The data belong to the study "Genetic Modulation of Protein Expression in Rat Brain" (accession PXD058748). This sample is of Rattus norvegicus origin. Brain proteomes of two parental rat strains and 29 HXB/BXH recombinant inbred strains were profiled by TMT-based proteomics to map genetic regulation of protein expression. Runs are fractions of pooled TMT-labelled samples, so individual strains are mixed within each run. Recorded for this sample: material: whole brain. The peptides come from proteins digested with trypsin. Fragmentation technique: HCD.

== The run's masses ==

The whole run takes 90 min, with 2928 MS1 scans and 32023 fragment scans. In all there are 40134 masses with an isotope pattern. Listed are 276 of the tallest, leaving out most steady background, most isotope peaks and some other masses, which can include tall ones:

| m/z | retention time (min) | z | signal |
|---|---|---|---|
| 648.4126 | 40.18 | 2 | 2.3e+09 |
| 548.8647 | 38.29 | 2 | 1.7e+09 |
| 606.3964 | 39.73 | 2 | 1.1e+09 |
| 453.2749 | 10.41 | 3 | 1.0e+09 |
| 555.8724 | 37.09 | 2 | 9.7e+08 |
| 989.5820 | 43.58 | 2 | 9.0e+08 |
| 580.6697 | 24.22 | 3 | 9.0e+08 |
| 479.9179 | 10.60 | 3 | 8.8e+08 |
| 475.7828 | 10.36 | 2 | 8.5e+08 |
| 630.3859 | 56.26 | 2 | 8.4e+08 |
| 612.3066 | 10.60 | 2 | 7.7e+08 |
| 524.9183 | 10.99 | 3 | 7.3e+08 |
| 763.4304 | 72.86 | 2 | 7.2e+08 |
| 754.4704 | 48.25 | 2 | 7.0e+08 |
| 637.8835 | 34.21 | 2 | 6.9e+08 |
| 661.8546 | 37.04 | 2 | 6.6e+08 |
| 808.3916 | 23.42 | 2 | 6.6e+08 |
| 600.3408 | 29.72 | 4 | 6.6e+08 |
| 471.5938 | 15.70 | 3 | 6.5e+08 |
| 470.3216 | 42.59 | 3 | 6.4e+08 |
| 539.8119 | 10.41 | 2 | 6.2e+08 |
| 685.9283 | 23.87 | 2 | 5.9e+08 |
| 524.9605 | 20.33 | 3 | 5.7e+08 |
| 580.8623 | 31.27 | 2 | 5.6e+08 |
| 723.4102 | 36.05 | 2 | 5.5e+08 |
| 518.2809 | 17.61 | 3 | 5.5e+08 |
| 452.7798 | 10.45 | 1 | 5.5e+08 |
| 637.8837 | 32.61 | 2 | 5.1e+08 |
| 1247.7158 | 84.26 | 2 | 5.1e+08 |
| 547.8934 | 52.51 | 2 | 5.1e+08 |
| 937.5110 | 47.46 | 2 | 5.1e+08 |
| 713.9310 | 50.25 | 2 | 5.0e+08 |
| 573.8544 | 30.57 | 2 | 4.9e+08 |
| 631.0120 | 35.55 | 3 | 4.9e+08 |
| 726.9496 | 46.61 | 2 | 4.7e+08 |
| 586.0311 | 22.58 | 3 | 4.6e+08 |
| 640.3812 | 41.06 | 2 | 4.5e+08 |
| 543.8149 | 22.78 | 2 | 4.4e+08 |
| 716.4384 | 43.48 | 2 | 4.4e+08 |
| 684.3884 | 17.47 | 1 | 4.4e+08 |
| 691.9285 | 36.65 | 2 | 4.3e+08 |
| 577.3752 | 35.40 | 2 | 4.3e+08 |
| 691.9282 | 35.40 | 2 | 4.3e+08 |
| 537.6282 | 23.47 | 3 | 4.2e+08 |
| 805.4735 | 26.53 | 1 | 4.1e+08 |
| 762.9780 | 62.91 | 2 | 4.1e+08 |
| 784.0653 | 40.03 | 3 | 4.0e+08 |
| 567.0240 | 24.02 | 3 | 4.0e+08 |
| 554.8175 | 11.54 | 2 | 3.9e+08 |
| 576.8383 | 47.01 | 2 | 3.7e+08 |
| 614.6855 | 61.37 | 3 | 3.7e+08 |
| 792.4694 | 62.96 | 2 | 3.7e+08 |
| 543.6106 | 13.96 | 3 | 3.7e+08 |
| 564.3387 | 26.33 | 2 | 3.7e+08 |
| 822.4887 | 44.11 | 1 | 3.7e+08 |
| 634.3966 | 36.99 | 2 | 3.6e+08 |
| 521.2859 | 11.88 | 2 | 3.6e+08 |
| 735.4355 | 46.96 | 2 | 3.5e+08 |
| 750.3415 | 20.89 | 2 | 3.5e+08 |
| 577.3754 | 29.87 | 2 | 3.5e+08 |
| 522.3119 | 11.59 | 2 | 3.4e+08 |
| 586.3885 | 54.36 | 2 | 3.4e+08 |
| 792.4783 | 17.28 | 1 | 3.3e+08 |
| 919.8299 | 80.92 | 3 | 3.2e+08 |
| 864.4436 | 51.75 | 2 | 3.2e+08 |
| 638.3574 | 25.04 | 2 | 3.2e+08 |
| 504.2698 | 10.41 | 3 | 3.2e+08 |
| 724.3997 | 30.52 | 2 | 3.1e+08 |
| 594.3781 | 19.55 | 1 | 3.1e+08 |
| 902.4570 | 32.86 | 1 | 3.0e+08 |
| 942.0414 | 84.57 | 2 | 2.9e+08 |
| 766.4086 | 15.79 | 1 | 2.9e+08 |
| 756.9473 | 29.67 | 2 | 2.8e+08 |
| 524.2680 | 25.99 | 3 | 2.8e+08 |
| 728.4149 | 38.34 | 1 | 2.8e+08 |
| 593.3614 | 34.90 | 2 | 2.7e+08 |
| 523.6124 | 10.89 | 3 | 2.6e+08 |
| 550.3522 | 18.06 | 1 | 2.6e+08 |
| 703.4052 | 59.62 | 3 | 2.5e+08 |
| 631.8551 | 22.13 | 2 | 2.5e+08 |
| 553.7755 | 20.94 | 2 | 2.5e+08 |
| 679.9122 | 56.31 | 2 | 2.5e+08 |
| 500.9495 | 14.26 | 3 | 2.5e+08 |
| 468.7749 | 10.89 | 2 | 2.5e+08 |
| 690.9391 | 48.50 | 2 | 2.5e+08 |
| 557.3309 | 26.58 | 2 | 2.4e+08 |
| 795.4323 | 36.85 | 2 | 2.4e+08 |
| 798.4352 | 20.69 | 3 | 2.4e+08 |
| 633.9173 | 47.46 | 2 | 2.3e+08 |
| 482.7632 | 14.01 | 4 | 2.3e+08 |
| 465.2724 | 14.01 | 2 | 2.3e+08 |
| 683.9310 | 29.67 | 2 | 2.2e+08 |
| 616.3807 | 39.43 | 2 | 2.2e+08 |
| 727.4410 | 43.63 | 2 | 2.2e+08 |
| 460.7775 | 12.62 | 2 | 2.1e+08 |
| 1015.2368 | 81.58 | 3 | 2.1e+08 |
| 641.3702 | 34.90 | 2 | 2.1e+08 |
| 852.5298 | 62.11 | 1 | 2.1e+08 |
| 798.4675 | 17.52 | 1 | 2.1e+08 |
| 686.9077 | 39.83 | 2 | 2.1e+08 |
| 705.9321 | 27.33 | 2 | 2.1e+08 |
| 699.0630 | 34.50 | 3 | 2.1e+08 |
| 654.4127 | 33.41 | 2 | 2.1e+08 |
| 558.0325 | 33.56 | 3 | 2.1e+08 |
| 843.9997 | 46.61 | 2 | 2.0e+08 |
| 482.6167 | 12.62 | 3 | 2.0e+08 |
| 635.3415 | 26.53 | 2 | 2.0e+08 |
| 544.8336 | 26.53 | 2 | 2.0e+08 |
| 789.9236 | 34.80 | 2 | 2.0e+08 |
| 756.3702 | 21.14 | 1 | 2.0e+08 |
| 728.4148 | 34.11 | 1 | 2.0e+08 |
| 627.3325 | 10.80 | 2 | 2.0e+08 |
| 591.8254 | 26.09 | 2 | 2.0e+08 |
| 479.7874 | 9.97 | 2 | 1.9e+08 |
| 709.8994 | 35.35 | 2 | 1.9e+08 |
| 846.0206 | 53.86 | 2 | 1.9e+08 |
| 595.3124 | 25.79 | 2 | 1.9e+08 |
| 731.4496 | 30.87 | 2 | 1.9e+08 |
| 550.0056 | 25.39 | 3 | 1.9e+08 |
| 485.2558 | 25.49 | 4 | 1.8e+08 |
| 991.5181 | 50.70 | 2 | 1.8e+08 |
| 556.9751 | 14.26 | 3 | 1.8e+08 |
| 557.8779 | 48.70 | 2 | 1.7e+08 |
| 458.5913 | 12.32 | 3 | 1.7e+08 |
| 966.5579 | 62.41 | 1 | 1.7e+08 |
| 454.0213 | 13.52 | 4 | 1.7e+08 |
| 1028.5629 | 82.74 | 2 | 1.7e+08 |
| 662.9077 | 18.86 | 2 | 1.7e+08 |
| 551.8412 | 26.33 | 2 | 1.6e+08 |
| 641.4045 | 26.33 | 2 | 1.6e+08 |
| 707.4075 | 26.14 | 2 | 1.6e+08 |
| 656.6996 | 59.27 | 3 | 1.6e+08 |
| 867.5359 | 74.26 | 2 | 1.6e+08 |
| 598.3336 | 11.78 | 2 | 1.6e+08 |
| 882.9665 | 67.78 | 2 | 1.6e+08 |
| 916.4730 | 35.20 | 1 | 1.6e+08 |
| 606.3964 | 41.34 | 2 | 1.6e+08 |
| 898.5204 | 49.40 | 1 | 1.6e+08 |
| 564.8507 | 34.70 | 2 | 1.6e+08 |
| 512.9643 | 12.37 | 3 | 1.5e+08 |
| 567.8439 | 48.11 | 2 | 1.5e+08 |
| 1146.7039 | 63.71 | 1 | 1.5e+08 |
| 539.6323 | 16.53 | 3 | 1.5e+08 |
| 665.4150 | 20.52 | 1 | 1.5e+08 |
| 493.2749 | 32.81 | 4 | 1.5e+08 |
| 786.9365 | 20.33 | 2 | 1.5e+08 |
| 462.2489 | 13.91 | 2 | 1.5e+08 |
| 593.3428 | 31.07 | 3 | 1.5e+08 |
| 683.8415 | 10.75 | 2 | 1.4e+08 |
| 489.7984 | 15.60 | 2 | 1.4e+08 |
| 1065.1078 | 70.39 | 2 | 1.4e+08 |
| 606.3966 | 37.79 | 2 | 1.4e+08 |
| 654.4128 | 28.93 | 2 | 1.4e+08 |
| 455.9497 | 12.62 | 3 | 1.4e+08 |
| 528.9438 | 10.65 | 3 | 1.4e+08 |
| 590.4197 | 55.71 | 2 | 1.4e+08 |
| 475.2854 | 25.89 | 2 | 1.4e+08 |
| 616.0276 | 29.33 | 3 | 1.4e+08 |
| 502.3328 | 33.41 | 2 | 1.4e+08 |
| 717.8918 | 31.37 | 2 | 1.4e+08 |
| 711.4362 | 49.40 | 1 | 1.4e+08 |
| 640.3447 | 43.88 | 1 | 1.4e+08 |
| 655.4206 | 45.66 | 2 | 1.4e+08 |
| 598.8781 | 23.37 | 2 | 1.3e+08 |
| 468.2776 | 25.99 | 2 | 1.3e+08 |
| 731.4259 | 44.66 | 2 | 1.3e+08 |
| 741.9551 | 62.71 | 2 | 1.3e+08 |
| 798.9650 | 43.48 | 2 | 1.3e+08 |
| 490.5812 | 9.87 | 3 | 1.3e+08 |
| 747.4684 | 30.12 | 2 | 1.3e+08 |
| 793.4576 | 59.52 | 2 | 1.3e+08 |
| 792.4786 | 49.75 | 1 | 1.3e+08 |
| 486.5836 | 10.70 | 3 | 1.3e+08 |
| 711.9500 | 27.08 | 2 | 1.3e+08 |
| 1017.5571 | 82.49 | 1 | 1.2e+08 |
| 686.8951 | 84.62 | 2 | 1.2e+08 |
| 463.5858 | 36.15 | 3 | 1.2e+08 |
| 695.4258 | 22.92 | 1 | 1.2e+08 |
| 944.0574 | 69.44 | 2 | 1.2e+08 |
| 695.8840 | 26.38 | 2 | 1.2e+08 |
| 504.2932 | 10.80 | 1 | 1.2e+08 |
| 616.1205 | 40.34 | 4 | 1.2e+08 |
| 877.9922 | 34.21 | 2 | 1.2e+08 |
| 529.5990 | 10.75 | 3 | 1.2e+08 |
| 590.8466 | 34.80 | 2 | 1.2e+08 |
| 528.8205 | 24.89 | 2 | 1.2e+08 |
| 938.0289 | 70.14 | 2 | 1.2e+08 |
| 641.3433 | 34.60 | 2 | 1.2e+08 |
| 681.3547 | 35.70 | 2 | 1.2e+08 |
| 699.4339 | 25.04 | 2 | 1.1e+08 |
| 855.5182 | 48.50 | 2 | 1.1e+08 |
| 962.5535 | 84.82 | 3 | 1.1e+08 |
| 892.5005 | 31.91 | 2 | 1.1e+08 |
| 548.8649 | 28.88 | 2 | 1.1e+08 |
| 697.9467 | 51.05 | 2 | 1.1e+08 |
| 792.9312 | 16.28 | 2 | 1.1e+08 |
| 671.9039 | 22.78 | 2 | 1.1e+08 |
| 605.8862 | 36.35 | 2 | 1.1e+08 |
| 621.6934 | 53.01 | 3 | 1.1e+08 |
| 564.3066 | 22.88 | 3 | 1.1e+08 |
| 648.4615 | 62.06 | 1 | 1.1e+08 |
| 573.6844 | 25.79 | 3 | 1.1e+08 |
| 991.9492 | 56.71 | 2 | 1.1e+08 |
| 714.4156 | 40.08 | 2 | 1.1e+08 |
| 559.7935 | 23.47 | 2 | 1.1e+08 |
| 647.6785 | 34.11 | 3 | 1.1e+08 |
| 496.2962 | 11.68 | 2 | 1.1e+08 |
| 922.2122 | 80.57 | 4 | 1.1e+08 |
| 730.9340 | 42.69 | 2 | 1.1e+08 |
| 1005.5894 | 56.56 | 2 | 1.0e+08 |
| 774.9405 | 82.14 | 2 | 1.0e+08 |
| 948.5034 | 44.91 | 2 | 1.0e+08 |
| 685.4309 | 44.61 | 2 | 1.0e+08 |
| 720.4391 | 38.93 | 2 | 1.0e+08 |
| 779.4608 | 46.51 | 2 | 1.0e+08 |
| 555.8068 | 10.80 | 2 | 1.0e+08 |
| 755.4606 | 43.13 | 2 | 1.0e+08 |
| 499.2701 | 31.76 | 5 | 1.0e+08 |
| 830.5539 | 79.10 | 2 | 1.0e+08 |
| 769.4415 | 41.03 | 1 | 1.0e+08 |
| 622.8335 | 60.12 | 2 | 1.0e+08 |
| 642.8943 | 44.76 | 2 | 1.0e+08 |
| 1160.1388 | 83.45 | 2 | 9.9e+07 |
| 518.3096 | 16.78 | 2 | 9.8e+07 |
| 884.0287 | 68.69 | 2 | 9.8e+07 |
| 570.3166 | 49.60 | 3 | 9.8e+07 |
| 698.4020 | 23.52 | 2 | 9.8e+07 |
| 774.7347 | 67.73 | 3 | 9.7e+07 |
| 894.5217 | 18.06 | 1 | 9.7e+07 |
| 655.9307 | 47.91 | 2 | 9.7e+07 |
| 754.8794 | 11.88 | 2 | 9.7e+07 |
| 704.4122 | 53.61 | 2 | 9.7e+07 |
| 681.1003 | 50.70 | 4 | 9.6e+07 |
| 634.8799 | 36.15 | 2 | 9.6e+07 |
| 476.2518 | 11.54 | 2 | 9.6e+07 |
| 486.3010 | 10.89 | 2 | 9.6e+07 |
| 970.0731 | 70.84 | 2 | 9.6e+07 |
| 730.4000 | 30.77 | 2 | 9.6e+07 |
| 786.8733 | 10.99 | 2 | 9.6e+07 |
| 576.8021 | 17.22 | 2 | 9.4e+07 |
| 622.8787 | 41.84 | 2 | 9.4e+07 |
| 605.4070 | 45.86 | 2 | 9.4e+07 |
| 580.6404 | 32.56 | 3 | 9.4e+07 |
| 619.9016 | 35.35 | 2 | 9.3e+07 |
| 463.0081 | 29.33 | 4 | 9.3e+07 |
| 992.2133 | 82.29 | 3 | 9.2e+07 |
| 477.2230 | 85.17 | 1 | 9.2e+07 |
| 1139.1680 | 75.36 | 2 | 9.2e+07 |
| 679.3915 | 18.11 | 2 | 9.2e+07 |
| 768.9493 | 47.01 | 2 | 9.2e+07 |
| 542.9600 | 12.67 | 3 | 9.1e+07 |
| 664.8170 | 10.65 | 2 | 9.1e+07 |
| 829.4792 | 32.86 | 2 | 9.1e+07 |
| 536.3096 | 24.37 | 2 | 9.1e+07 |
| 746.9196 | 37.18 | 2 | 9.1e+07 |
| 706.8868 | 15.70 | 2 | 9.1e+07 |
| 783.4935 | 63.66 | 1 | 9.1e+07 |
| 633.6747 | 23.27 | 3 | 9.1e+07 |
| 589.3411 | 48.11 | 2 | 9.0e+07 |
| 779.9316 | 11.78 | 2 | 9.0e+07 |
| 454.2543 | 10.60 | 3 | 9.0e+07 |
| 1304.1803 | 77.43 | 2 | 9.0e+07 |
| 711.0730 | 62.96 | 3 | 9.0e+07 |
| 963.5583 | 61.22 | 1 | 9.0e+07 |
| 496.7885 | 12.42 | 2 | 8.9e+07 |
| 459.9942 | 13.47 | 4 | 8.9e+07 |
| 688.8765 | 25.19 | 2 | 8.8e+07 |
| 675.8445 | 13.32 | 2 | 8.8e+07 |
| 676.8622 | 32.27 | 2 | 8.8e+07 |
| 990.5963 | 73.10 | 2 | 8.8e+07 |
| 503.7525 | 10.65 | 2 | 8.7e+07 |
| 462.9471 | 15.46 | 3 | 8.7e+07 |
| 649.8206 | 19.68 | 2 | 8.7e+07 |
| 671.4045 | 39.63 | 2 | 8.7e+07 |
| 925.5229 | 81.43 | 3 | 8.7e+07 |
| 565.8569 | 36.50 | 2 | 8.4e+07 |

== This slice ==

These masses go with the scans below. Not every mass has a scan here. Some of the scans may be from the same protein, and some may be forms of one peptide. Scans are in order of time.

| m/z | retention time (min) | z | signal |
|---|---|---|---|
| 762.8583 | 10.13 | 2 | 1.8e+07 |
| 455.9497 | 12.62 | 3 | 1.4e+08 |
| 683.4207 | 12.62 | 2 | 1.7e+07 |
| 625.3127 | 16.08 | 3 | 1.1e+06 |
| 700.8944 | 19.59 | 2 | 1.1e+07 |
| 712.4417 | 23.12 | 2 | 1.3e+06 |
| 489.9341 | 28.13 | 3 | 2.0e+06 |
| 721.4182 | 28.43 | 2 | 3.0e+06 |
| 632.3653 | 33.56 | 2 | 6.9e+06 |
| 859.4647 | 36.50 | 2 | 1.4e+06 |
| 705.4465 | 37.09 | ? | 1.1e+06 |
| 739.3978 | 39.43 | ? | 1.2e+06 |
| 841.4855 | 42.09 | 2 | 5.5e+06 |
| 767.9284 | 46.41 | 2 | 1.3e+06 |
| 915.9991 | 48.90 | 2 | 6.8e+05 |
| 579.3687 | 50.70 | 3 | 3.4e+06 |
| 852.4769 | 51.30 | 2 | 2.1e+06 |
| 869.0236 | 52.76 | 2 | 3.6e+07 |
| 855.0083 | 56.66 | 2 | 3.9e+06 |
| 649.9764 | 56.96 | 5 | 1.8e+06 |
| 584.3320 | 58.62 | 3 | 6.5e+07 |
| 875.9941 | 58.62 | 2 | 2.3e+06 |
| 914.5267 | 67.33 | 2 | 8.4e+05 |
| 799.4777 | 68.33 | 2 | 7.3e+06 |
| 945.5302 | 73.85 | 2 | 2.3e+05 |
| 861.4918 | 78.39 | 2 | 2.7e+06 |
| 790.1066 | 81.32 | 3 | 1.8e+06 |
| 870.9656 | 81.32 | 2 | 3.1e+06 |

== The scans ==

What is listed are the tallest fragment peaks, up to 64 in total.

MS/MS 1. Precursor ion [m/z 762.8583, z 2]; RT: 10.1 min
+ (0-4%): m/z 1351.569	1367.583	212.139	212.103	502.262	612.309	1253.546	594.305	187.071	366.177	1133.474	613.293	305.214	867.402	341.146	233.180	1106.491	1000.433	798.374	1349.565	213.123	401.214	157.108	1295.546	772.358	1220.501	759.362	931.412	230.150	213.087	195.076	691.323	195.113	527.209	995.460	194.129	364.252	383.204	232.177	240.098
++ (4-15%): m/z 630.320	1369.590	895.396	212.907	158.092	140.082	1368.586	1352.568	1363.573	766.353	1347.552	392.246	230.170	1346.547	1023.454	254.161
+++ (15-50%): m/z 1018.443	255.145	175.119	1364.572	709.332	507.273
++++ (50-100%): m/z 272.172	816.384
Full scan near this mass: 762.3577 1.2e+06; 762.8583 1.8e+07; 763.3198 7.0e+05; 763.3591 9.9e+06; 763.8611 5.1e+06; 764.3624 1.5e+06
Proposed sequence: (+304.21)-SDSDGEQTEPR
How sure: 99%
Competing matches: none found
Source protein: Autophagy related 2B (Atg2b, F1MAF8)
Identified fragments: y1-H2O at 157.108, y1-NH3 at 158.092, y1 at 175.119, GE internal at 187.071, y2-H2O at 254.161, y2-NH3 at 255.145, y2 at 272.172, whole tag at 305.214, a1 at 364.252, y3-H2O at 383.204, b1 at 392.246, y3 at 401.214, y4 at 502.262, b2 at 507.273, b3 at 594.305, y5-H2O at 612.309, y5-NH3 at 613.293, y5 at 630.320, b4-H2O at 691.323, b4 at 709.332, y6 at 759.362, b5 at 766.353, y7-H2O at 798.374, y7 at 816.384, a6 at 867.402, b6 at 895.396, y8 at 931.412, a7 at 995.460, y9-H2O at 1000.433, y9 at 1018.443, b7 at 1023.454, b8-H2O at 1106.491, y10 at 1133.474, b9 at 1253.546

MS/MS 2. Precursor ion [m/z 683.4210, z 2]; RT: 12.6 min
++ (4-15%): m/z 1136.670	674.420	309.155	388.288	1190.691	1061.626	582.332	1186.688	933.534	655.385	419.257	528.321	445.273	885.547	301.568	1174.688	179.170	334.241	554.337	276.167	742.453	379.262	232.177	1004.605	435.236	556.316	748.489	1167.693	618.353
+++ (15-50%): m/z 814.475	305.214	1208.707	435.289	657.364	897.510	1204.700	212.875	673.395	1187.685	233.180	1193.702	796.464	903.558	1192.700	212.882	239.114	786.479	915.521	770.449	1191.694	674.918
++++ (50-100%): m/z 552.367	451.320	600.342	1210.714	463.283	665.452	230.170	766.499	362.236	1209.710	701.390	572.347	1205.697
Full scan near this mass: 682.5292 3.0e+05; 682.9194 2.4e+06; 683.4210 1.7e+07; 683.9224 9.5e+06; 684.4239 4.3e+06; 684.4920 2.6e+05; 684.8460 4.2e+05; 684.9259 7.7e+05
Proposed sequence: (+304.21)-GTHTLTK(+304.21)
How sure: 99%
Competing matches: none found
Source protein: Cystatin-C (Cst3, P14841)
Identified fragments: TH internal at 239.114, whole tag at 305.214, a1 at 334.241, b1 at 362.236, a2 at 435.289, b2-H2O at 445.273, y1 at 451.320, b2 at 463.283, y2 at 552.367, a3 at 572.347, b3-H2O at 582.332, b3 at 600.342, y3 at 665.452, a4 at 673.395, parent-H2O++ at 674.420, parent-H2O++ isotope at 674.918, b4 at 701.390, y4-H2O at 748.489, y4 at 766.499, a5 at 786.479, b5-H2O at 796.464, b5 at 814.475, y5-H2O at 885.547, b6-H2O at 897.510, y5 at 903.558, b6 at 915.521, y6 at 1004.605

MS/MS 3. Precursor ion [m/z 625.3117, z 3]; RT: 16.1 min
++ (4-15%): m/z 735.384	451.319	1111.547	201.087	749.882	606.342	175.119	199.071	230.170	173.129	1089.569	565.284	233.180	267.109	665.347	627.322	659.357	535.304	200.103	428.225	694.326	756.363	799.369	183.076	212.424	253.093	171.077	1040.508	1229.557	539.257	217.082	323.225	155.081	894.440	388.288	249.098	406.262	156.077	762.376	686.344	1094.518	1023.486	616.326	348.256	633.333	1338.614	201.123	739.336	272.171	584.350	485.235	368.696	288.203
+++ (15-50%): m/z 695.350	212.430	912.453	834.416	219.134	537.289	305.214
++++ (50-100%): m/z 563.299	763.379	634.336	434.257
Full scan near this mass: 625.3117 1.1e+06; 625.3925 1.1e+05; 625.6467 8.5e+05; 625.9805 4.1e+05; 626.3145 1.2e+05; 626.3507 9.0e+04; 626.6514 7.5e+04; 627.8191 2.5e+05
Proposed sequence: (+304.21)-EEAEAQGVRDHESL
How sure: 99%
Competing matches: none found
Source protein: Hepatoma-derived growth factor (Hdgf, Q8VHK7)
Identified fragments: EA-H2O internal at 183.076, ES-H2O internal at 199.071, AQ internal at 200.103, EA internal at 201.087, y2-H2O at 201.123, ES internal at 217.082, y2 at 219.134, HE-H2O internal at 249.098, DH internal at 253.093, HE internal at 267.109, whole tag at 305.214, a1 at 406.262, GVRD internal at 428.225, b1 at 434.257, y4 at 485.235, a2 at 535.304, b2 at 563.299, a3 at 606.342, b3-H2O at 616.326, b3 at 634.336, b10-H2O++ at 686.344, b10++ at 695.350, a4 at 735.384, y6-NH3 at 739.336, y6 at 756.363, b4 at 763.379, b5 at 834.416, y8-H2O at 894.440, y8 at 912.453, y9-NH3 at 1023.486, y9 at 1040.508, y10-NH3 at 1094.518, y10 at 1111.547

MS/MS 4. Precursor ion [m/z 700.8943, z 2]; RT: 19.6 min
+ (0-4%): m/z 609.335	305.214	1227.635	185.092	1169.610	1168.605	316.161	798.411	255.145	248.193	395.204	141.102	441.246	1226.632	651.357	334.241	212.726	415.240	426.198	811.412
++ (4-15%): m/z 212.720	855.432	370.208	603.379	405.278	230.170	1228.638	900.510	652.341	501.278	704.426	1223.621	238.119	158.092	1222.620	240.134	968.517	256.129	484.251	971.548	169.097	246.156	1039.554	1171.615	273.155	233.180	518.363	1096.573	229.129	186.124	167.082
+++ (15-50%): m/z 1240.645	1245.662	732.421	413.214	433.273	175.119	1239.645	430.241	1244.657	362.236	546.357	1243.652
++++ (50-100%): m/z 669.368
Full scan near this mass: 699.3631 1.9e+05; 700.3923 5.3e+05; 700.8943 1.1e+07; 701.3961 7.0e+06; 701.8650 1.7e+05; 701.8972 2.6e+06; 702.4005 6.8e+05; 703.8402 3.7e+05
Proposed sequence: (+304.21)-GAIGEPAAPSAR
How sure: 99%
Competing matches: none found
Source protein: Centriole, cilia and spindle-associated protein (Ccsap, A0ABK0LGN9)
Identified fragments: PA-CO internal at 141.102, y1-NH3 at 158.092, PS-H2O internal at 167.082, PA internal at 169.097, y1 at 175.119, PS internal at 185.092, y2-NH3 at 229.129, APS-H2O internal at 238.119, PAA internal at 240.134, y2 at 246.156, APS internal at 256.129, whole tag at 305.214, y3-NH3 at 316.161, a1 at 334.241, b1 at 362.236, a2 at 405.278, y4-NH3 at 413.214, y4 at 430.241, b2 at 433.273, y5-NH3 at 484.251, y5 at 501.278, a3 at 518.363, b3 at 546.357, b4 at 603.379, y7-H2O at 651.357, y7-NH3 at 652.341, y7 at 669.368, a5 at 704.426, b5 at 732.421, y8 at 798.411, y9 at 855.432, b7 at 900.510, y10 at 968.517, b8 at 971.548, y11 at 1039.554

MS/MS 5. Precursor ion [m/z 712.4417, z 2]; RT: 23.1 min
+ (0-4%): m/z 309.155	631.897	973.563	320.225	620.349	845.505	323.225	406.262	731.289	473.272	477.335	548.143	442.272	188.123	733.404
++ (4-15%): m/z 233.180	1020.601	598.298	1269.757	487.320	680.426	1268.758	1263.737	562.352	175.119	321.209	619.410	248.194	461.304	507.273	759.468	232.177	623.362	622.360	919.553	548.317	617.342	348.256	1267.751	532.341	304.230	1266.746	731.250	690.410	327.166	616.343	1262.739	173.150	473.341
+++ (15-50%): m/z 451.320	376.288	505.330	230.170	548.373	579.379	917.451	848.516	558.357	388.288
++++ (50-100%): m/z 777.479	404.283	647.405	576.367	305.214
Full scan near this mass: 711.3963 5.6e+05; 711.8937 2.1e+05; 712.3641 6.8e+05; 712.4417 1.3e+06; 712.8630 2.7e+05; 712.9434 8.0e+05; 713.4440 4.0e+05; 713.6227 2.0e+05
Proposed sequence: (+304.21)-VTAAPTQK(+304.21)
How sure: 99%
Competing matches: none found
Source protein: Nucleolar and coiled-body phosphoprotein 1 (Nolc1, P41777)
Identified fragments: whole tag at 305.214, PTQ-H2O internal at 309.155, PTQ internal at 327.166, a1 at 376.288, b1 at 404.283, y1 at 451.320, a2 at 477.335, b2-H2O at 487.320, b2 at 505.330, a3 at 548.373, b3-H2O at 558.357, y2-NH3 at 562.352, b3 at 576.367, y2 at 579.379, a4 at 619.410, b4 at 647.405, y3 at 680.426, y4-H2O at 759.468, y4 at 777.479, b6 at 845.505, y5 at 848.516, y6 at 919.553, b7 at 973.563, y7 at 1020.601

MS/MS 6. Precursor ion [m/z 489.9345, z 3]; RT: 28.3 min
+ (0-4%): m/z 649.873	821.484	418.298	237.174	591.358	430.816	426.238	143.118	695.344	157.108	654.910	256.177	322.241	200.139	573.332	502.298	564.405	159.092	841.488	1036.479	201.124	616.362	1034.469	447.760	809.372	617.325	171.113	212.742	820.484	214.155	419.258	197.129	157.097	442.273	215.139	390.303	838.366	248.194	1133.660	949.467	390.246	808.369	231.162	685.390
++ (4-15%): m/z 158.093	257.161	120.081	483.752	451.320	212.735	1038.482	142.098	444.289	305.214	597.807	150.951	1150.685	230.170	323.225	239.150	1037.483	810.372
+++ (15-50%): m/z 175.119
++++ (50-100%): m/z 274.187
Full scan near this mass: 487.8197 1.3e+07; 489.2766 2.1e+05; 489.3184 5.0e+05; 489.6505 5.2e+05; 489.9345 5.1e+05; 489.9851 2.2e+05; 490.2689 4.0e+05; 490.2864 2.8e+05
Proposed sequence: (+304.21)-RFQDDLDVR
How sure: 99%
Competing matches: none found
Source protein: Ras GTPase-activating protein 3 (Rasa3, Q9QYJ2)
Identified fragments: F immonium at 120.081, y1-H2O at 157.108, y1-NH3 at 158.093, y1 at 175.119, b1++ at 231.162, y2-H2O at 256.177, y2-NH3 at 257.161, y2 at 274.187, whole tag at 305.214, b4++ at 426.238, b5++ at 483.752, y4 at 502.298, b2-NH3 at 591.358, b7++ at 597.807, y5 at 617.325, b5-NH3 at 949.467

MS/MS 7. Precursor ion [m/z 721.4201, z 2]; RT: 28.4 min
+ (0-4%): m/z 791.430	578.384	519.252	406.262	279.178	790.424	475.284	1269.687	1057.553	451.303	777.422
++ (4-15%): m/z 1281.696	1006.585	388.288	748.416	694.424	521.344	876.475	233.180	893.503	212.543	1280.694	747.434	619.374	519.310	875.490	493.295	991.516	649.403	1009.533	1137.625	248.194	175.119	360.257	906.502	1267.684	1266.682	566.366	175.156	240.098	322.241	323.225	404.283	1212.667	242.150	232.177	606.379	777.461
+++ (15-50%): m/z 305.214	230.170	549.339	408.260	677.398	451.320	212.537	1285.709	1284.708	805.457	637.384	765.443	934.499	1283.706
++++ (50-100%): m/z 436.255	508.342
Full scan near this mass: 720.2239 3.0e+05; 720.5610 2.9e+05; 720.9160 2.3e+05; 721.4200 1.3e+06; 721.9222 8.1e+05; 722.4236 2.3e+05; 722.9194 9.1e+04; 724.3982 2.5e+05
Proposed sequence: (+304.21)-MLQQEGK(+304.21)
How sure: 99%
Competing matches: none found
Source protein: Pyrroline-5-carboxylate reductase 3 (Pycr3, A0A8I5Y6S6)
Identified fragments: LQ internal at 242.150, whole tag at 305.214, a1 at 408.260, b1 at 436.255, y1 at 451.320, y2 at 508.342, a2 at 521.344, b2 at 549.339, y3-H2O at 619.374, y3 at 637.384, a3 at 649.403, b3 at 677.398, y4-H2O at 747.434, y4-NH3 at 748.416, y4 at 765.443, a4 at 777.461, b4 at 805.457, y5-H2O at 875.490, y5-NH3 at 876.475, y5 at 893.503, a5 at 906.502, b5 at 934.499, b6 at 991.516, y6 at 1006.585

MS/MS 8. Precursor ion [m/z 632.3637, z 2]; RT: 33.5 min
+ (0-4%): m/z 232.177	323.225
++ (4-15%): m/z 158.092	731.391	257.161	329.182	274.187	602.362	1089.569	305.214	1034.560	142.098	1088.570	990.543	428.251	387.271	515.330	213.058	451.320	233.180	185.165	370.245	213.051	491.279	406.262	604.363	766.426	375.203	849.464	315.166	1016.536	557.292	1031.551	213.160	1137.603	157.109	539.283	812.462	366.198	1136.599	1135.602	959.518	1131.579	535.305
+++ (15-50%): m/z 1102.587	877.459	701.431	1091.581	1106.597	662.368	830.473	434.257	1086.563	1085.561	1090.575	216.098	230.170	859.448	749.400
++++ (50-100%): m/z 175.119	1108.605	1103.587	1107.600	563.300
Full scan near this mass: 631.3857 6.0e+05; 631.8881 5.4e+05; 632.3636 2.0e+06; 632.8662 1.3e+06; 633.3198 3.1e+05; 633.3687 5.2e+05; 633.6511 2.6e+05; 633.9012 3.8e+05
Proposed sequence: (+304.21)-EEVSQLVR
How sure: 99%
Competing matches: none found
Source protein: Tripartite motif-containing protein 46 (Trim46, A0A0G2JXN2)
Identified fragments: y1-H2O at 157.109, y1-NH3 at 158.092, y1 at 175.119, LV-CO internal at 185.165, LV internal at 213.160, SQ internal at 216.098, y2-NH3 at 257.161, y2 at 274.187, whole tag at 305.214, VSQ internal at 315.166, SQL internal at 329.182, y3-NH3 at 370.245, y3 at 387.271, a1 at 406.262, VSQL internal at 428.251, b1 at 434.257, y4 at 515.330, a2 at 535.305, b2 at 563.300, y5 at 602.362, b3 at 662.368, y6 at 701.431, b4-H2O at 731.391, b4 at 749.400, y7-H2O at 812.462, y7 at 830.473, a5 at 849.464, b5-H2O at 859.448, b5 at 877.459, b6 at 990.543

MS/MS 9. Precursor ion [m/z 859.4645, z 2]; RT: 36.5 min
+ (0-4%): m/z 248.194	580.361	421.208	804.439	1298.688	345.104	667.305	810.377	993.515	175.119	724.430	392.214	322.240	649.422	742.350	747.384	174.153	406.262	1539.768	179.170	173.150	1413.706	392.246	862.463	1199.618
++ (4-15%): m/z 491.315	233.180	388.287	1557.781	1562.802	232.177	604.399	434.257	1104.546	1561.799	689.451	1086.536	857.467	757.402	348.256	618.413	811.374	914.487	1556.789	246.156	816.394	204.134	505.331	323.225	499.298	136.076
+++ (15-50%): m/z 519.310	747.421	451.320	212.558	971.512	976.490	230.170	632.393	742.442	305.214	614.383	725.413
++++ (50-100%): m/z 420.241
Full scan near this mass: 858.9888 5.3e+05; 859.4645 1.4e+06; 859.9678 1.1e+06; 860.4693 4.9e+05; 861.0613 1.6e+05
Proposed sequence: (+304.21)-DVIDGGDQYK(+304.21)
How sure: 99%
Competing matches: none found
Source protein: Mitochondrial ribonuclease P catalytic subunit (Prorp, B5DF07)
Identified fragments: Y immonium at 136.076, whole tag at 305.214, DGGD internal at 345.104, a1 at 392.246, b1 at 420.241, y1 at 451.320, a2 at 491.315, b2 at 519.310, a3 at 604.399, y2 at 614.383, b3 at 632.393, y3-H2O at 724.430, y3-NH3 at 725.413, y3 at 742.442, b4 at 747.421, b5 at 804.439, y4 at 857.467, y5 at 914.487, y6 at 971.512, b7 at 976.490, y7 at 1086.536, b8 at 1104.546, y8 at 1199.618, y9 at 1298.688

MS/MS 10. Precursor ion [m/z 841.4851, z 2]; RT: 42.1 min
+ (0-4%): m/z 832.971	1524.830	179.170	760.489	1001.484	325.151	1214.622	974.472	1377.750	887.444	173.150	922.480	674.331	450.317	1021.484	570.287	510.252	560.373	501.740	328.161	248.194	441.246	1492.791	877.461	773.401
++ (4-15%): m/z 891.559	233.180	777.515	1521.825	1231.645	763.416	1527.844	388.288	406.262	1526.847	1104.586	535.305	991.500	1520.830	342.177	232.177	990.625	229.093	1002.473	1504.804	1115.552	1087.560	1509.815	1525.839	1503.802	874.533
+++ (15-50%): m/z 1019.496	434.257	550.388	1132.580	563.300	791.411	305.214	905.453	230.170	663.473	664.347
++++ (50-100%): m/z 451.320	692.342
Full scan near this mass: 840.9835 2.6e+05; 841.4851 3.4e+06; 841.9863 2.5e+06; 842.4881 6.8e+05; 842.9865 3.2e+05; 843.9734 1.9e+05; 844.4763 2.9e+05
Proposed sequence: (+304.21)-EEEVNNLVK(+304.21)
How sure: 99%
Competing matches: none found
Source protein: Peroxisomal trans-2-enoyl-CoA reductase (Pecr, Q9WVK3)
Identified fragments: NN internal at 229.093, whole tag at 305.214, VNN internal at 328.161, NNL internal at 342.177, a1 at 406.262, b1 at 434.257, VNNL internal at 441.246, y1 at 451.320, a2 at 535.305, y2 at 550.388, b2 at 563.300, y3 at 663.473, a3 at 664.347, b3-H2O at 674.331, b3 at 692.342, y4-NH3 at 760.489, a4 at 763.416, b4-H2O at 773.401, y4 at 777.515, b4 at 791.411, parent-NH3++ at 832.971, y5-NH3 at 874.533, a5 at 877.461, b5-H2O at 887.444, y5 at 891.559, b5 at 905.453, y6 at 990.625, a6 at 991.500, b6-H2O at 1001.484, b6-NH3 at 1002.473, b6 at 1019.496, a7 at 1104.586, b7-NH3 at 1115.552, b7 at 1132.580, b8-NH3 at 1214.622, b8 at 1231.645

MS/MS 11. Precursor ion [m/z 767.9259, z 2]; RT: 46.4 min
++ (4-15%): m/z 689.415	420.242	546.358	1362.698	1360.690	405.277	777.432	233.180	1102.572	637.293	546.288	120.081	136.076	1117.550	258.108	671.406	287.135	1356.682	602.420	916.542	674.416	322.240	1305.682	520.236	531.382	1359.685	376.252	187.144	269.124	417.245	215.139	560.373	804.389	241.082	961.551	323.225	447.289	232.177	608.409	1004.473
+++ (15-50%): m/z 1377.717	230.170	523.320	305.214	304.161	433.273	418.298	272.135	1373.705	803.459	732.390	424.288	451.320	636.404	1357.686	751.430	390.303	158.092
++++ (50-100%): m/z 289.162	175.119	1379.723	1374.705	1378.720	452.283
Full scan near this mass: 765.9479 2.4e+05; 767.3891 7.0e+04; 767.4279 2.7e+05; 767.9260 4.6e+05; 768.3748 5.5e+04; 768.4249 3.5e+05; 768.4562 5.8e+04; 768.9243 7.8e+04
Proposed sequence: (+304.21)-QLQELVSEER
How sure: 99%
Competing matches: none found
Source protein: RCG37077, isoform CRA_b (Mtrf1, A6HTZ0)
Identified fragments: y1-NH3 at 158.092, y1 at 175.119, y2-NH3 at 287.135, y2 at 304.161, whole tag at 305.214, a1 at 405.277, b1 at 433.273, y4 at 520.236, b2 at 546.358, b3 at 674.416, y6 at 732.390, b4 at 803.459, b5 at 916.542, y9 at 1102.572

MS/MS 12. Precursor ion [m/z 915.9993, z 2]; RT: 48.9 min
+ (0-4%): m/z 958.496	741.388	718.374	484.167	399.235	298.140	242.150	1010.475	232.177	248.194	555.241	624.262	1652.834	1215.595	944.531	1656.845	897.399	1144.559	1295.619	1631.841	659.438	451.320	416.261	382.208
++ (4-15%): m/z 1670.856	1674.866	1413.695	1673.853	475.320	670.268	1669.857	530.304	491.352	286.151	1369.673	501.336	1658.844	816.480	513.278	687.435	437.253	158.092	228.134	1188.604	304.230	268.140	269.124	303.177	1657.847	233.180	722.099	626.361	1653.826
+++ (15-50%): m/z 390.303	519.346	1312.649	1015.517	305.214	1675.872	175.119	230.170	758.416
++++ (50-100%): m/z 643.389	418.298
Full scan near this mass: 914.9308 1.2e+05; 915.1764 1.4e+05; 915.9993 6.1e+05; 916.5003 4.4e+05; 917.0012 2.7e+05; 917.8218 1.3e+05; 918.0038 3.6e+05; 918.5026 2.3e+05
Proposed sequence: (+304.21)-LTPAEGAEDLNIQR
How sure: 99%
Competing matches: none found
Source protein: Semaphorin-6B (Sema6b, O70141)
Identified fragments: y1-NH3 at 158.092, y1 at 175.119, LN internal at 228.134, IQ internal at 242.150, y2-NH3 at 286.151, PAE internal at 298.140, y2 at 303.177, whole tag at 305.214, a1 at 390.303, y3-NH3 at 399.235, y3 at 416.261, b1 at 418.298, a2 at 491.352, b2-H2O at 501.336, y4-NH3 at 513.278, b2 at 519.346, y4 at 530.304, PAEGAE internal at 555.241, y5-NH3 at 626.361, y5 at 643.389, a4 at 659.438, b4 at 687.435, y6-NH3 at 741.388, y6 at 758.416, b5 at 816.480, b7 at 944.531, y8 at 958.496, y9 at 1015.517, y10 at 1144.559, b9 at 1188.604, y11 at 1215.595, y12-NH3 at 1295.619, y12 at 1312.649, y13 at 1413.695

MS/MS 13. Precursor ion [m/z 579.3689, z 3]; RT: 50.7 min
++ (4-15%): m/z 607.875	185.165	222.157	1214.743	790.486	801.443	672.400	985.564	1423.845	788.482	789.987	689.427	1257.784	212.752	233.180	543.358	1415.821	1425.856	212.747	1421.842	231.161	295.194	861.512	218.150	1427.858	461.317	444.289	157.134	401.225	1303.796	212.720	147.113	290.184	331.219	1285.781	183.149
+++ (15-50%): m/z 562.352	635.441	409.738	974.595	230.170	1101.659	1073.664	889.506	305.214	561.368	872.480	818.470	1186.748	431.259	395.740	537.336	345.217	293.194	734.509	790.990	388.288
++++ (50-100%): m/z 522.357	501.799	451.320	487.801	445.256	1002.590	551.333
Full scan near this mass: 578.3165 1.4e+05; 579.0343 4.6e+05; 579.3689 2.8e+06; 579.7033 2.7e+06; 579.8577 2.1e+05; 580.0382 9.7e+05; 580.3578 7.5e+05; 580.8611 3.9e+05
Proposed sequence: (+304.21)-RVEEALVLAK(+304.21)
How sure: 99%
Competing matches: none found
Source protein: Transforming growth factor, beta receptor associated protein 1 (Tgfbrap1, A0A0G2JV19)
Identified fragments: b1++ at 231.161, whole tag at 305.214, b3++ at 345.217, b4-NH3++ at 401.225, b4++ at 409.738, b5++ at 445.256, y1 at 451.320, b1 at 461.317, b6++ at 501.799, y2 at 522.357, b2-NH3 at 543.358, b7++ at 551.333, b8++ at 607.875, y3 at 635.441, b3-NH3 at 672.400, b3 at 689.427, y4 at 734.509, b4-NH3 at 801.443, b4 at 818.470, a5 at 861.512, b5-NH3 at 872.480, b5 at 889.506, a6 at 974.595, b6-NH3 at 985.564, b6 at 1002.590, a7 at 1073.664, b7 at 1101.659, a8 at 1186.748, b8 at 1214.743, y9-H2O at 1257.784, b9 at 1285.781

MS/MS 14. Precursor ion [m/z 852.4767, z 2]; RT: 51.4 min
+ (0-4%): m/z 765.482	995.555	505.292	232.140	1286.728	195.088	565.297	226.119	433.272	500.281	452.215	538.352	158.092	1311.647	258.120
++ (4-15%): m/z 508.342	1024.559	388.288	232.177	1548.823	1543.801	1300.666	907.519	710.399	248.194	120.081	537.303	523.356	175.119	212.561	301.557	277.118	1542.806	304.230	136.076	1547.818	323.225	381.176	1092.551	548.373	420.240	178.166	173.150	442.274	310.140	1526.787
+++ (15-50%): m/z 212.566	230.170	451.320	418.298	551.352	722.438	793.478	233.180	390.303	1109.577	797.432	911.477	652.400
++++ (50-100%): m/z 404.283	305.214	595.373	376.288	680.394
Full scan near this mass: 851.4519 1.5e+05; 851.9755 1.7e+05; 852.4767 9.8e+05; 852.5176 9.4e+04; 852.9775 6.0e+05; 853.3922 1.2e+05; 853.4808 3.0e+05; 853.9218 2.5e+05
Proposed sequence: (+304.21)-VFELNSDSGK(+304.21)
How sure: 99%
Competing matches: none found
Source protein: BSD domain containing 1 (Bsdc1, A0A8I6AS17)
Identified fragments: F immonium at 120.081, FE internal at 277.118, whole tag at 305.214, a1 at 376.288, b1 at 404.283, y1 at 451.320, y2 at 508.342, a2 at 523.356, b2 at 551.352, y3 at 595.373, a3 at 652.400, b3 at 680.394, y4 at 710.399, a4 at 765.482, b4 at 793.478, y5 at 797.432, b5 at 907.519, y6 at 911.477, y7 at 1024.559, b7-NH3 at 1092.551, b7 at 1109.577, y9 at 1300.666

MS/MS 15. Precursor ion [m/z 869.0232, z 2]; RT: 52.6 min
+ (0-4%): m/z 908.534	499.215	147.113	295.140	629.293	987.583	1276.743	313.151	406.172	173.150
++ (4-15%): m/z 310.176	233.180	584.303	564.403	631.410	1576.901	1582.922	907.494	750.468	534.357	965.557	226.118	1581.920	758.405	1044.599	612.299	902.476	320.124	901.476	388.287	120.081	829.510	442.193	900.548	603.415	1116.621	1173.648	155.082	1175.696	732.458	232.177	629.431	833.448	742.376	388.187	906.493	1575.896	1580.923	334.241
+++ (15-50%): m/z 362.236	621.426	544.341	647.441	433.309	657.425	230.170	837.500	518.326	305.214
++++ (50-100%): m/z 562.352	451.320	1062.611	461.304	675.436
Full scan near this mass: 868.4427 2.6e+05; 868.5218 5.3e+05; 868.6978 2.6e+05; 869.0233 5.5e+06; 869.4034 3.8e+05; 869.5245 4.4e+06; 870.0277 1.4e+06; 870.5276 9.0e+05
Proposed sequence: (+304.21)-GVTLPGASEGIK(+304.21)
How sure: 99%
Competing matches: none found
Source protein: Sodium- and chloride-dependent GABA transporter 3 (Slc6a11, P31647)
Identified fragments: PG internal at 155.082, PGA internal at 226.118, whole tag at 305.214, PGAS internal at 313.151, a1 at 334.241, b1 at 362.236, a2 at 433.309, PGASE internal at 442.193, y1 at 451.320, b2 at 461.304, PGASEG internal at 499.215, a3 at 534.357, b3-H2O at 544.341, b3 at 562.352, y2 at 564.403, y3-H2O at 603.415, y3 at 621.426, a4 at 647.441, b4-H2O at 657.425, b4 at 675.436, y4-H2O at 732.458, y4 at 750.468, b6 at 829.510, y5 at 837.500, b7 at 900.548, y6 at 908.534, y7 at 965.557, b8 at 987.583, y8-H2O at 1044.599, y8 at 1062.611, b9 at 1116.621, b10 at 1173.648, y9 at 1175.696, y10 at 1276.743

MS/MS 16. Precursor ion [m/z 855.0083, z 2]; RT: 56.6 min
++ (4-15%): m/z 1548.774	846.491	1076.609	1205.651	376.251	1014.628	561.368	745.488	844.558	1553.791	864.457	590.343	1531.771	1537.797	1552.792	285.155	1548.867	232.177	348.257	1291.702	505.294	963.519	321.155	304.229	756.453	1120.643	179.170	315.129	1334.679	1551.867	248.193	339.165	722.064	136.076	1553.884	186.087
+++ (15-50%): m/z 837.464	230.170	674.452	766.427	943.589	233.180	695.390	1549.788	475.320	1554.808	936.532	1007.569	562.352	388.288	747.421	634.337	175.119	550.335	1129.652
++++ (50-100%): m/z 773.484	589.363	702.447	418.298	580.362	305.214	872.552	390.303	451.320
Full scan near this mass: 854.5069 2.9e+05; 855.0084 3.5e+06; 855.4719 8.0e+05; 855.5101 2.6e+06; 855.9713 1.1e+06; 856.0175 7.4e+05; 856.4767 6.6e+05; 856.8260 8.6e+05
Proposed sequence: (+304.21)-LGNLAVAADEK(+304.21)
How sure: 99%
Competing matches: none found
Source protein: Alsin (Als2, P0C5Y8)
Identified fragments: GNL internal at 285.155, whole tag at 305.214, a1 at 390.303, b1 at 418.298, y1 at 451.320, b2 at 475.320, a3 at 561.368, y2-H2O at 562.352, y2 at 580.362, b3 at 589.363, a4 at 674.452, y3 at 695.390, b4 at 702.447, a5 at 745.488, b5-NH3 at 756.453, y4 at 766.427, b5 at 773.484, y5 at 837.464, a6 at 844.558, parent-NH3++ at 846.491, b6 at 872.552, y6 at 936.532, b7 at 943.589, y7 at 1007.569, b8 at 1014.628, y8 at 1120.643, b9 at 1129.652

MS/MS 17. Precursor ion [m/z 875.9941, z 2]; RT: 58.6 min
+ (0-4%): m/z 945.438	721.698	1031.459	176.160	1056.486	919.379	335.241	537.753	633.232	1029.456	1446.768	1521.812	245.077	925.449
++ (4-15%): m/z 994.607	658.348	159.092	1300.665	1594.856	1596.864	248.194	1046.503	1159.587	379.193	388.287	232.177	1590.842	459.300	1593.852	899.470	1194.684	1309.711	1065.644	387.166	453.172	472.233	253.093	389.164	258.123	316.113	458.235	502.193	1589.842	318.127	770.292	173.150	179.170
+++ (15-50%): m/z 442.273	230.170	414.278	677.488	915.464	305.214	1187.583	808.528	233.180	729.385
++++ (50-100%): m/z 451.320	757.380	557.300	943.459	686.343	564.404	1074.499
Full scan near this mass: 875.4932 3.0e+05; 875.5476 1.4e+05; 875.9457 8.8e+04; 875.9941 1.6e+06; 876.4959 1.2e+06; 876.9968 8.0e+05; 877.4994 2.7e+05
Proposed sequence: (+304.21)-HDEAWMILK(+304.21)
How sure: 99%
Competing matches: none found
Source protein: Synaptic vesicle glycoprotein 2B (Sv2b, Q63564) (or a close relative)
Identified fragments: W immonium at 159.092, DE internal at 245.077, AW internal at 258.123, whole tag at 305.214, DEA internal at 316.113, WM internal at 318.127, b4++ at 379.193, EAW internal at 387.166, AWM internal at 389.164, a1 at 414.278, b1 at 442.273, y1 at 451.320, b5++ at 472.233, DEAW internal at 502.193, b6++ at 537.753, b2 at 557.300, y2 at 564.404, a3 at 658.348, y3 at 677.488, b3 at 686.343, a4 at 729.385, b4 at 757.380, y4 at 808.528, a5 at 915.464, b5-H2O at 925.449, b5 at 943.459, y5 at 994.607, a6 at 1046.503, b6-H2O at 1056.486, y6 at 1065.644, b6 at 1074.499, a7 at 1159.587, b7 at 1187.583, y7 at 1194.684, b8 at 1300.665, y8 at 1309.711

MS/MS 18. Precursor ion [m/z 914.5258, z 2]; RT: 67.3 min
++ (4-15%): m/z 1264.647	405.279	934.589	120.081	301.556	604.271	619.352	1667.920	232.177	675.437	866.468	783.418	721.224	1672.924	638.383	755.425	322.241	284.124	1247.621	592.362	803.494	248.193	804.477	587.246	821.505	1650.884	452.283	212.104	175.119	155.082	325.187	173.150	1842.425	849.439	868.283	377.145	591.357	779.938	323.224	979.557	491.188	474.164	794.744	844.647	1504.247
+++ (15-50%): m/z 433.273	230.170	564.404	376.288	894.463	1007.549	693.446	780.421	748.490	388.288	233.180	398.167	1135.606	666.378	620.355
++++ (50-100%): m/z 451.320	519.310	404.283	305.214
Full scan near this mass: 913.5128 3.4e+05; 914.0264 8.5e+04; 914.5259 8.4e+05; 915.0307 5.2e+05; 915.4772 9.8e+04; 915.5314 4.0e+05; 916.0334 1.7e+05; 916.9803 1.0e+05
Proposed sequence: (+304.21)-VDFNNLQELK(+304.21)
How sure: 99%
Competing matches: none found
Source protein: Protein arginine methyltransferase 9 (Prmt9, A0A8I6AMT6)
Identified fragments: F immonium at 120.081, whole tag at 305.214, a1 at 376.288, DFN internal at 377.145, b1 at 404.283, y1 at 451.320, DFNN internal at 491.188, b2 at 519.310, y2 at 564.404, a3 at 638.383, b3 at 666.378, y3-H2O at 675.437, y3 at 693.446, b4 at 780.421, y4-H2O at 803.494, y4-NH3 at 804.477, y4 at 821.505, a5 at 866.468, b5 at 894.463, y5 at 934.589, a6 at 979.557, b6 at 1007.549, b7 at 1135.606, b8-NH3 at 1247.621, b8 at 1264.647

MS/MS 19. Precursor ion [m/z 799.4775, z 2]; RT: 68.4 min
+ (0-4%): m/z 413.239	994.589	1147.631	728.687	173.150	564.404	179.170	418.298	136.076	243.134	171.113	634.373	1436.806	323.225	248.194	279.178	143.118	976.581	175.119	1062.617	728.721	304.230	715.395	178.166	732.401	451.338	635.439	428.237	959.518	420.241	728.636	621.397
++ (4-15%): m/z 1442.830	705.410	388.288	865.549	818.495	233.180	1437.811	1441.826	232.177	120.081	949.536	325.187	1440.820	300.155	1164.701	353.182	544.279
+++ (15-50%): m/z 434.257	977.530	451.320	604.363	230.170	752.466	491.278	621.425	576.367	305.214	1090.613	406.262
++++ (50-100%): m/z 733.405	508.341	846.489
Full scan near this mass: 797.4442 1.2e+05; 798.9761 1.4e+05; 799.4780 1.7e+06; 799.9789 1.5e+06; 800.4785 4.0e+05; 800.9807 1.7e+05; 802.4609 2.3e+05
Proposed sequence: (+304.21)-EGLEIMIGK(+304.21)
How sure: 99%
Competing matches: none found
Source protein: Ubiquitin carboxyl-terminal hydrolase CYLD (Cyld, Q66H62)
Identified fragments: GL-CO internal at 143.118, GL internal at 171.113, LE internal at 243.134, GLE internal at 300.155, whole tag at 305.214, a1 at 406.262, GLEI internal at 413.239, b1 at 434.257, y1 at 451.320, b2 at 491.278, y2 at 508.341, a3 at 576.367, b3 at 604.363, y3 at 621.425, a4 at 705.410, b4-H2O at 715.395, b4 at 733.405, y4 at 752.466, a5 at 818.495, b5 at 846.489, y5 at 865.549, a6 at 949.536, b6-H2O at 959.518, y6-H2O at 976.581, b6 at 977.530, y6 at 994.589, a7 at 1062.617, b7 at 1090.613, b8 at 1147.631, y8 at 1164.701

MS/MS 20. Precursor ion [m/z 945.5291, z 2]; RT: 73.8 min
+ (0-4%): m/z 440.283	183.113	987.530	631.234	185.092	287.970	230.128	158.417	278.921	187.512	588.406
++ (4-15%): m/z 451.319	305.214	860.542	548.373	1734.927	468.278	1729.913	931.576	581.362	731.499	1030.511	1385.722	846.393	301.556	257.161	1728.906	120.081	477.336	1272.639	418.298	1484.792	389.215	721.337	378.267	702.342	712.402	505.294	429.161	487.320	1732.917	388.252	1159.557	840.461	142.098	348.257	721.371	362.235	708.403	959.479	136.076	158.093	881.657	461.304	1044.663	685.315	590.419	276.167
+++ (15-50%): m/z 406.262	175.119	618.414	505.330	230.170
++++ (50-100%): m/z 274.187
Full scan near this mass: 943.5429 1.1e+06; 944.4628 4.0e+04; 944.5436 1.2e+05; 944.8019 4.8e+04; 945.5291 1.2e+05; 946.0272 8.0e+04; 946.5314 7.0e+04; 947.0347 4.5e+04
Proposed sequence: (+304.21)-TVLLEALGSPSEDVR
How sure: 99%
Competing matches: none found
Source protein: Cullin-associated NEDD8-dissociated protein 2 (Cand2, Q9R0L4)
Identified fragments: y1-NH3 at 158.093, y1 at 175.119, SP internal at 185.092, y2-NH3 at 257.161, y2 at 274.187, whole tag at 305.214, a1 at 378.267, y3 at 389.215, b1 at 406.262, PSED internal at 429.161, a2 at 477.336, b2-H2O at 487.320, b2 at 505.330, a3 at 590.419, b3 at 618.414, y6-NH3 at 685.315, y6 at 702.342, b4 at 731.499, y8 at 846.393, b5 at 860.542, b6 at 931.576, y9 at 959.479, y10 at 1030.511, b7 at 1044.663, y11 at 1159.557, y12 at 1272.639, y13 at 1385.722, y14 at 1484.792

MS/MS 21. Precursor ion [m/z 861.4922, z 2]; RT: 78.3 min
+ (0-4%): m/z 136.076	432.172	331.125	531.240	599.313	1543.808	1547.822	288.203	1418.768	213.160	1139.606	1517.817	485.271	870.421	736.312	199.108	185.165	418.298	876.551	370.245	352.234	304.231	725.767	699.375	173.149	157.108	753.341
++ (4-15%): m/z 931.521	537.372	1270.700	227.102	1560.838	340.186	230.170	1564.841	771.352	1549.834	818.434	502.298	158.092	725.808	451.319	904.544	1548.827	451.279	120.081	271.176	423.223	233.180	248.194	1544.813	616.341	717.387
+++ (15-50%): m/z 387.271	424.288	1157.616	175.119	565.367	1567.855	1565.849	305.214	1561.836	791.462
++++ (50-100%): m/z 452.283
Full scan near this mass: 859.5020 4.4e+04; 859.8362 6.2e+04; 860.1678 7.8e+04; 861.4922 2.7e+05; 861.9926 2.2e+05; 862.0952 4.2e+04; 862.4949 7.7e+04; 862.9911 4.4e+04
Proposed sequence: (+304.21)-FIPEITTNDVLR
How sure: 99%
Competing matches: none found
Source protein: L-2-hydroxyglutarate dehydrogenase, mitochondrial (L2hgdh, D3ZVS2)
Identified fragments: F immonium at 120.081, y1-H2O at 157.108, y1-NH3 at 158.092, y1 at 175.119, VL-CO internal at 185.165, PE-CO internal at 199.108, VL internal at 213.160, PE internal at 227.102, y2-NH3 at 271.176, y2 at 288.203, whole tag at 305.214, TND internal at 331.125, IPE internal at 340.186, y3-NH3 at 370.245, y3 at 387.271, a1 at 424.288, TTND internal at 432.172, b1 at 452.283, y4-NH3 at 485.271, y4 at 502.298, a2 at 537.372, b2 at 565.367, y5-NH3 at 599.313, y5 at 616.341, y6-H2O at 699.375, y6 at 717.387, b4 at 791.462, y7 at 818.434, a5 at 876.551, b5 at 904.544, y8 at 931.521, y10-H2O at 1139.606, y10 at 1157.616, y11 at 1270.700

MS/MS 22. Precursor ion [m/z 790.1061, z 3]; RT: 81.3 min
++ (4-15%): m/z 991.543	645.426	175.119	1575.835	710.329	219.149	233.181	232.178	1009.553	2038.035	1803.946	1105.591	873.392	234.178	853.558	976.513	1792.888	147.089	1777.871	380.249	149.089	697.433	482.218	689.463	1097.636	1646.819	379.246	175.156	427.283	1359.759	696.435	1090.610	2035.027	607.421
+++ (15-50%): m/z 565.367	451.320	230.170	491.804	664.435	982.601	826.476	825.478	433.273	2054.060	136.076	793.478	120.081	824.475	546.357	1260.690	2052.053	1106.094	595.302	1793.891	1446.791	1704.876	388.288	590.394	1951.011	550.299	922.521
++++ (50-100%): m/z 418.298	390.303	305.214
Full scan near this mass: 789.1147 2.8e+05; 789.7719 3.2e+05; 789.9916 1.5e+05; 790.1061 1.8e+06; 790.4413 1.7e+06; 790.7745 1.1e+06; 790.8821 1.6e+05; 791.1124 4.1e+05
Proposed sequence: (+304.21)-IFVEESVYDEFVRK(+304.21)
How sure: 99%
Competing matches: none found
Source protein: Aldehyde dehydrogenase 1A1 (Aldh1a1, P51647)
Identified fragments: F immonium at 120.081, Y immonium at 136.076, whole tag at 305.214, a1 at 390.303, b1 at 418.298, y4++ at 427.283, y1 at 451.320, y5++ at 491.804, b2 at 565.367, y2-NH3 at 590.394, y2 at 607.421, b3 at 664.435, y3-NH3 at 689.463, b4 at 793.478, y4 at 853.558, b5 at 922.521, y5 at 982.601, b6-H2O at 991.543, b6 at 1009.553, b7-H2O at 1090.610, y6 at 1097.636, y7 at 1260.690, y8 at 1359.759, y9 at 1446.791, y10 at 1575.835, y11 at 1704.876, y12 at 1803.946, y13 at 1951.011

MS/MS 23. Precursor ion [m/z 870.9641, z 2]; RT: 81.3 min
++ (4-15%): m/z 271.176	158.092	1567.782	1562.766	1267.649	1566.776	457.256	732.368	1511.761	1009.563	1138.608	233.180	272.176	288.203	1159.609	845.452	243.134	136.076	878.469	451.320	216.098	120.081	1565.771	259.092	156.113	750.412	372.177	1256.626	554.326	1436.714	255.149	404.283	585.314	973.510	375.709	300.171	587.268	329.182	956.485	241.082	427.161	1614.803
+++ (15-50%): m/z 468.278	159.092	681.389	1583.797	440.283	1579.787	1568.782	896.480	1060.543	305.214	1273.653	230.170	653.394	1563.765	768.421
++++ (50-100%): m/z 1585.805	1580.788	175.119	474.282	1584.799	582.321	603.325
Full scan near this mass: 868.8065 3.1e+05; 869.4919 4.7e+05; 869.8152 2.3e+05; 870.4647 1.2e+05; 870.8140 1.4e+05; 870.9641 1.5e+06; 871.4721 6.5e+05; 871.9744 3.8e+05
Proposed sequence: (+304.21)-YNVSQLEEWLR
How sure: 99%
Competing matches: none found
Source protein: Unconventional myosin-Va (Myo5a, Q9QYF3)
Identified fragments: Y immonium at 136.076, y1-NH3 at 158.092, W immonium at 159.092, y1 at 175.119, SQ internal at 216.098, EE-H2O internal at 241.082, LE internal at 243.134, EE internal at 259.092, y2-NH3 at 271.176, WL-CO internal at 272.176, y2 at 288.203, WL internal at 300.171, whole tag at 305.214, SQL internal at 329.182, LEE internal at 372.177, a1 at 440.283, y3-NH3 at 457.256, b1 at 468.278, y3 at 474.282, a2 at 554.326, b2 at 582.321, y4-H2O at 585.314, y4 at 603.325, a3 at 653.394, b3 at 681.389, y5 at 732.368, b4-H2O at 750.412, b4 at 768.421, y6 at 845.452, b5-H2O at 878.469, b5 at 896.480, y7-NH3 at 956.485, y7 at 973.510, b6 at 1009.563, y8 at 1060.543, b7 at 1138.608, y9 at 1159.609, y10-NH3 at 1256.626, b8 at 1267.649, y10 at 1273.653, b9-NH3 at 1436.714

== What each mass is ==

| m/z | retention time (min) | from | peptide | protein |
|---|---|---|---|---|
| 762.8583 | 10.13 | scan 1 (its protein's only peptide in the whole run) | (+304.21)-SDSDGEQTEPR | Atg2b (rests on one peptide) |
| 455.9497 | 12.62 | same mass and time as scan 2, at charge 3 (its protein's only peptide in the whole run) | (+304.21)-GTHTLTK(+304.21) | Cst3 (rests on one peptide) |
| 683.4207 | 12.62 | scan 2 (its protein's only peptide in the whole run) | (+304.21)-GTHTLTK(+304.21) | Cst3 (rests on one peptide) |
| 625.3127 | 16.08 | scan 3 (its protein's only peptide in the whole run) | (+304.21)-EEAEAQGVRDHESL | Hdgf (rests on one peptide) |
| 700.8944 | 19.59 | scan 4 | (+304.21)-GAIGEPAAPSAR | Ccsap |
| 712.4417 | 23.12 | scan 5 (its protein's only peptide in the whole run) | (+304.21)-VTAAPTQK(+304.21) | Nolc1 (rests on one peptide) |
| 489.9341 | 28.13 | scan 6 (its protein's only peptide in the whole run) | (+304.21)-RFQDDLDVR | Rasa3 (rests on one peptide) |
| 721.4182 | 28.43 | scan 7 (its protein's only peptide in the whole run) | (+304.21)-MLQQEGK(+304.21) | Pycr3 (rests on one peptide) |
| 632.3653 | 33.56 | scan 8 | (+304.21)-EEVSQLVR | Trim46 |
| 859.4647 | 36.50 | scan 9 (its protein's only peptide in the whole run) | (+304.21)-DVIDGGDQYK(+304.21) | Prorp (rests on one peptide) |
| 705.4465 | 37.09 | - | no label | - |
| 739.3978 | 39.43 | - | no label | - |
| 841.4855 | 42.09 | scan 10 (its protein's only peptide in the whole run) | (+304.21)-EEEVNNLVK(+304.21) | Pecr (rests on one peptide) |
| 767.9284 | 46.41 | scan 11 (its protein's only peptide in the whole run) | (+304.21)-QLQELVSEER | Mtrf1 (rests on one peptide) |
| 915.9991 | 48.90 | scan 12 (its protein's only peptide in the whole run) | (+304.21)-LTPAEGAEDLNIQR | Sema6b (rests on one peptide) |
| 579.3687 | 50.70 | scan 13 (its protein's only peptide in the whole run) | (+304.21)-RVEEALVLAK(+304.21) | Tgfbrap1 (rests on one peptide) |
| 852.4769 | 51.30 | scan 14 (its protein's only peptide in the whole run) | (+304.21)-VFELNSDSGK(+304.21) | Bsdc1 (rests on one peptide) |
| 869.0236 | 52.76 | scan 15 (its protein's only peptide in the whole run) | (+304.21)-GVTLPGASEGIK(+304.21) | Slc6a11 (rests on one peptide) |
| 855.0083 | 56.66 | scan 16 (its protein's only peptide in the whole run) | (+304.21)-LGNLAVAADEK(+304.21) | Als2 (rests on one peptide) |
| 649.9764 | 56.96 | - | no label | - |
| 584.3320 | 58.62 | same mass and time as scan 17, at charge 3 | (+304.21)-HDEAWMILK(+304.21) | Sv2b (or a close relative) |
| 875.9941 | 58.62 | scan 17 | (+304.21)-HDEAWMILK(+304.21) | Sv2b (or a close relative) |
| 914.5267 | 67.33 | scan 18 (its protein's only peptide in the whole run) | (+304.21)-VDFNNLQELK(+304.21) | Prmt9 (rests on one peptide) |
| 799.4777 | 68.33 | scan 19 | (+304.21)-EGLEIMIGK(+304.21) | Cyld |
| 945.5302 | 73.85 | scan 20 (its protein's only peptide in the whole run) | (+304.21)-TVLLEALGSPSEDVR | Cand2 (rests on one peptide) |
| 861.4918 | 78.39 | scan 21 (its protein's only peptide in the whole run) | (+304.21)-FIPEITTNDVLR | L2hgdh (rests on one peptide) |
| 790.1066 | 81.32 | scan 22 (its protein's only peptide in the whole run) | (+304.21)-IFVEESVYDEFVRK(+304.21) | Aldh1a1 (rests on one peptide) |
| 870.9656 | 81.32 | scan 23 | (+304.21)-YNVSQLEEWLR | Myo5a |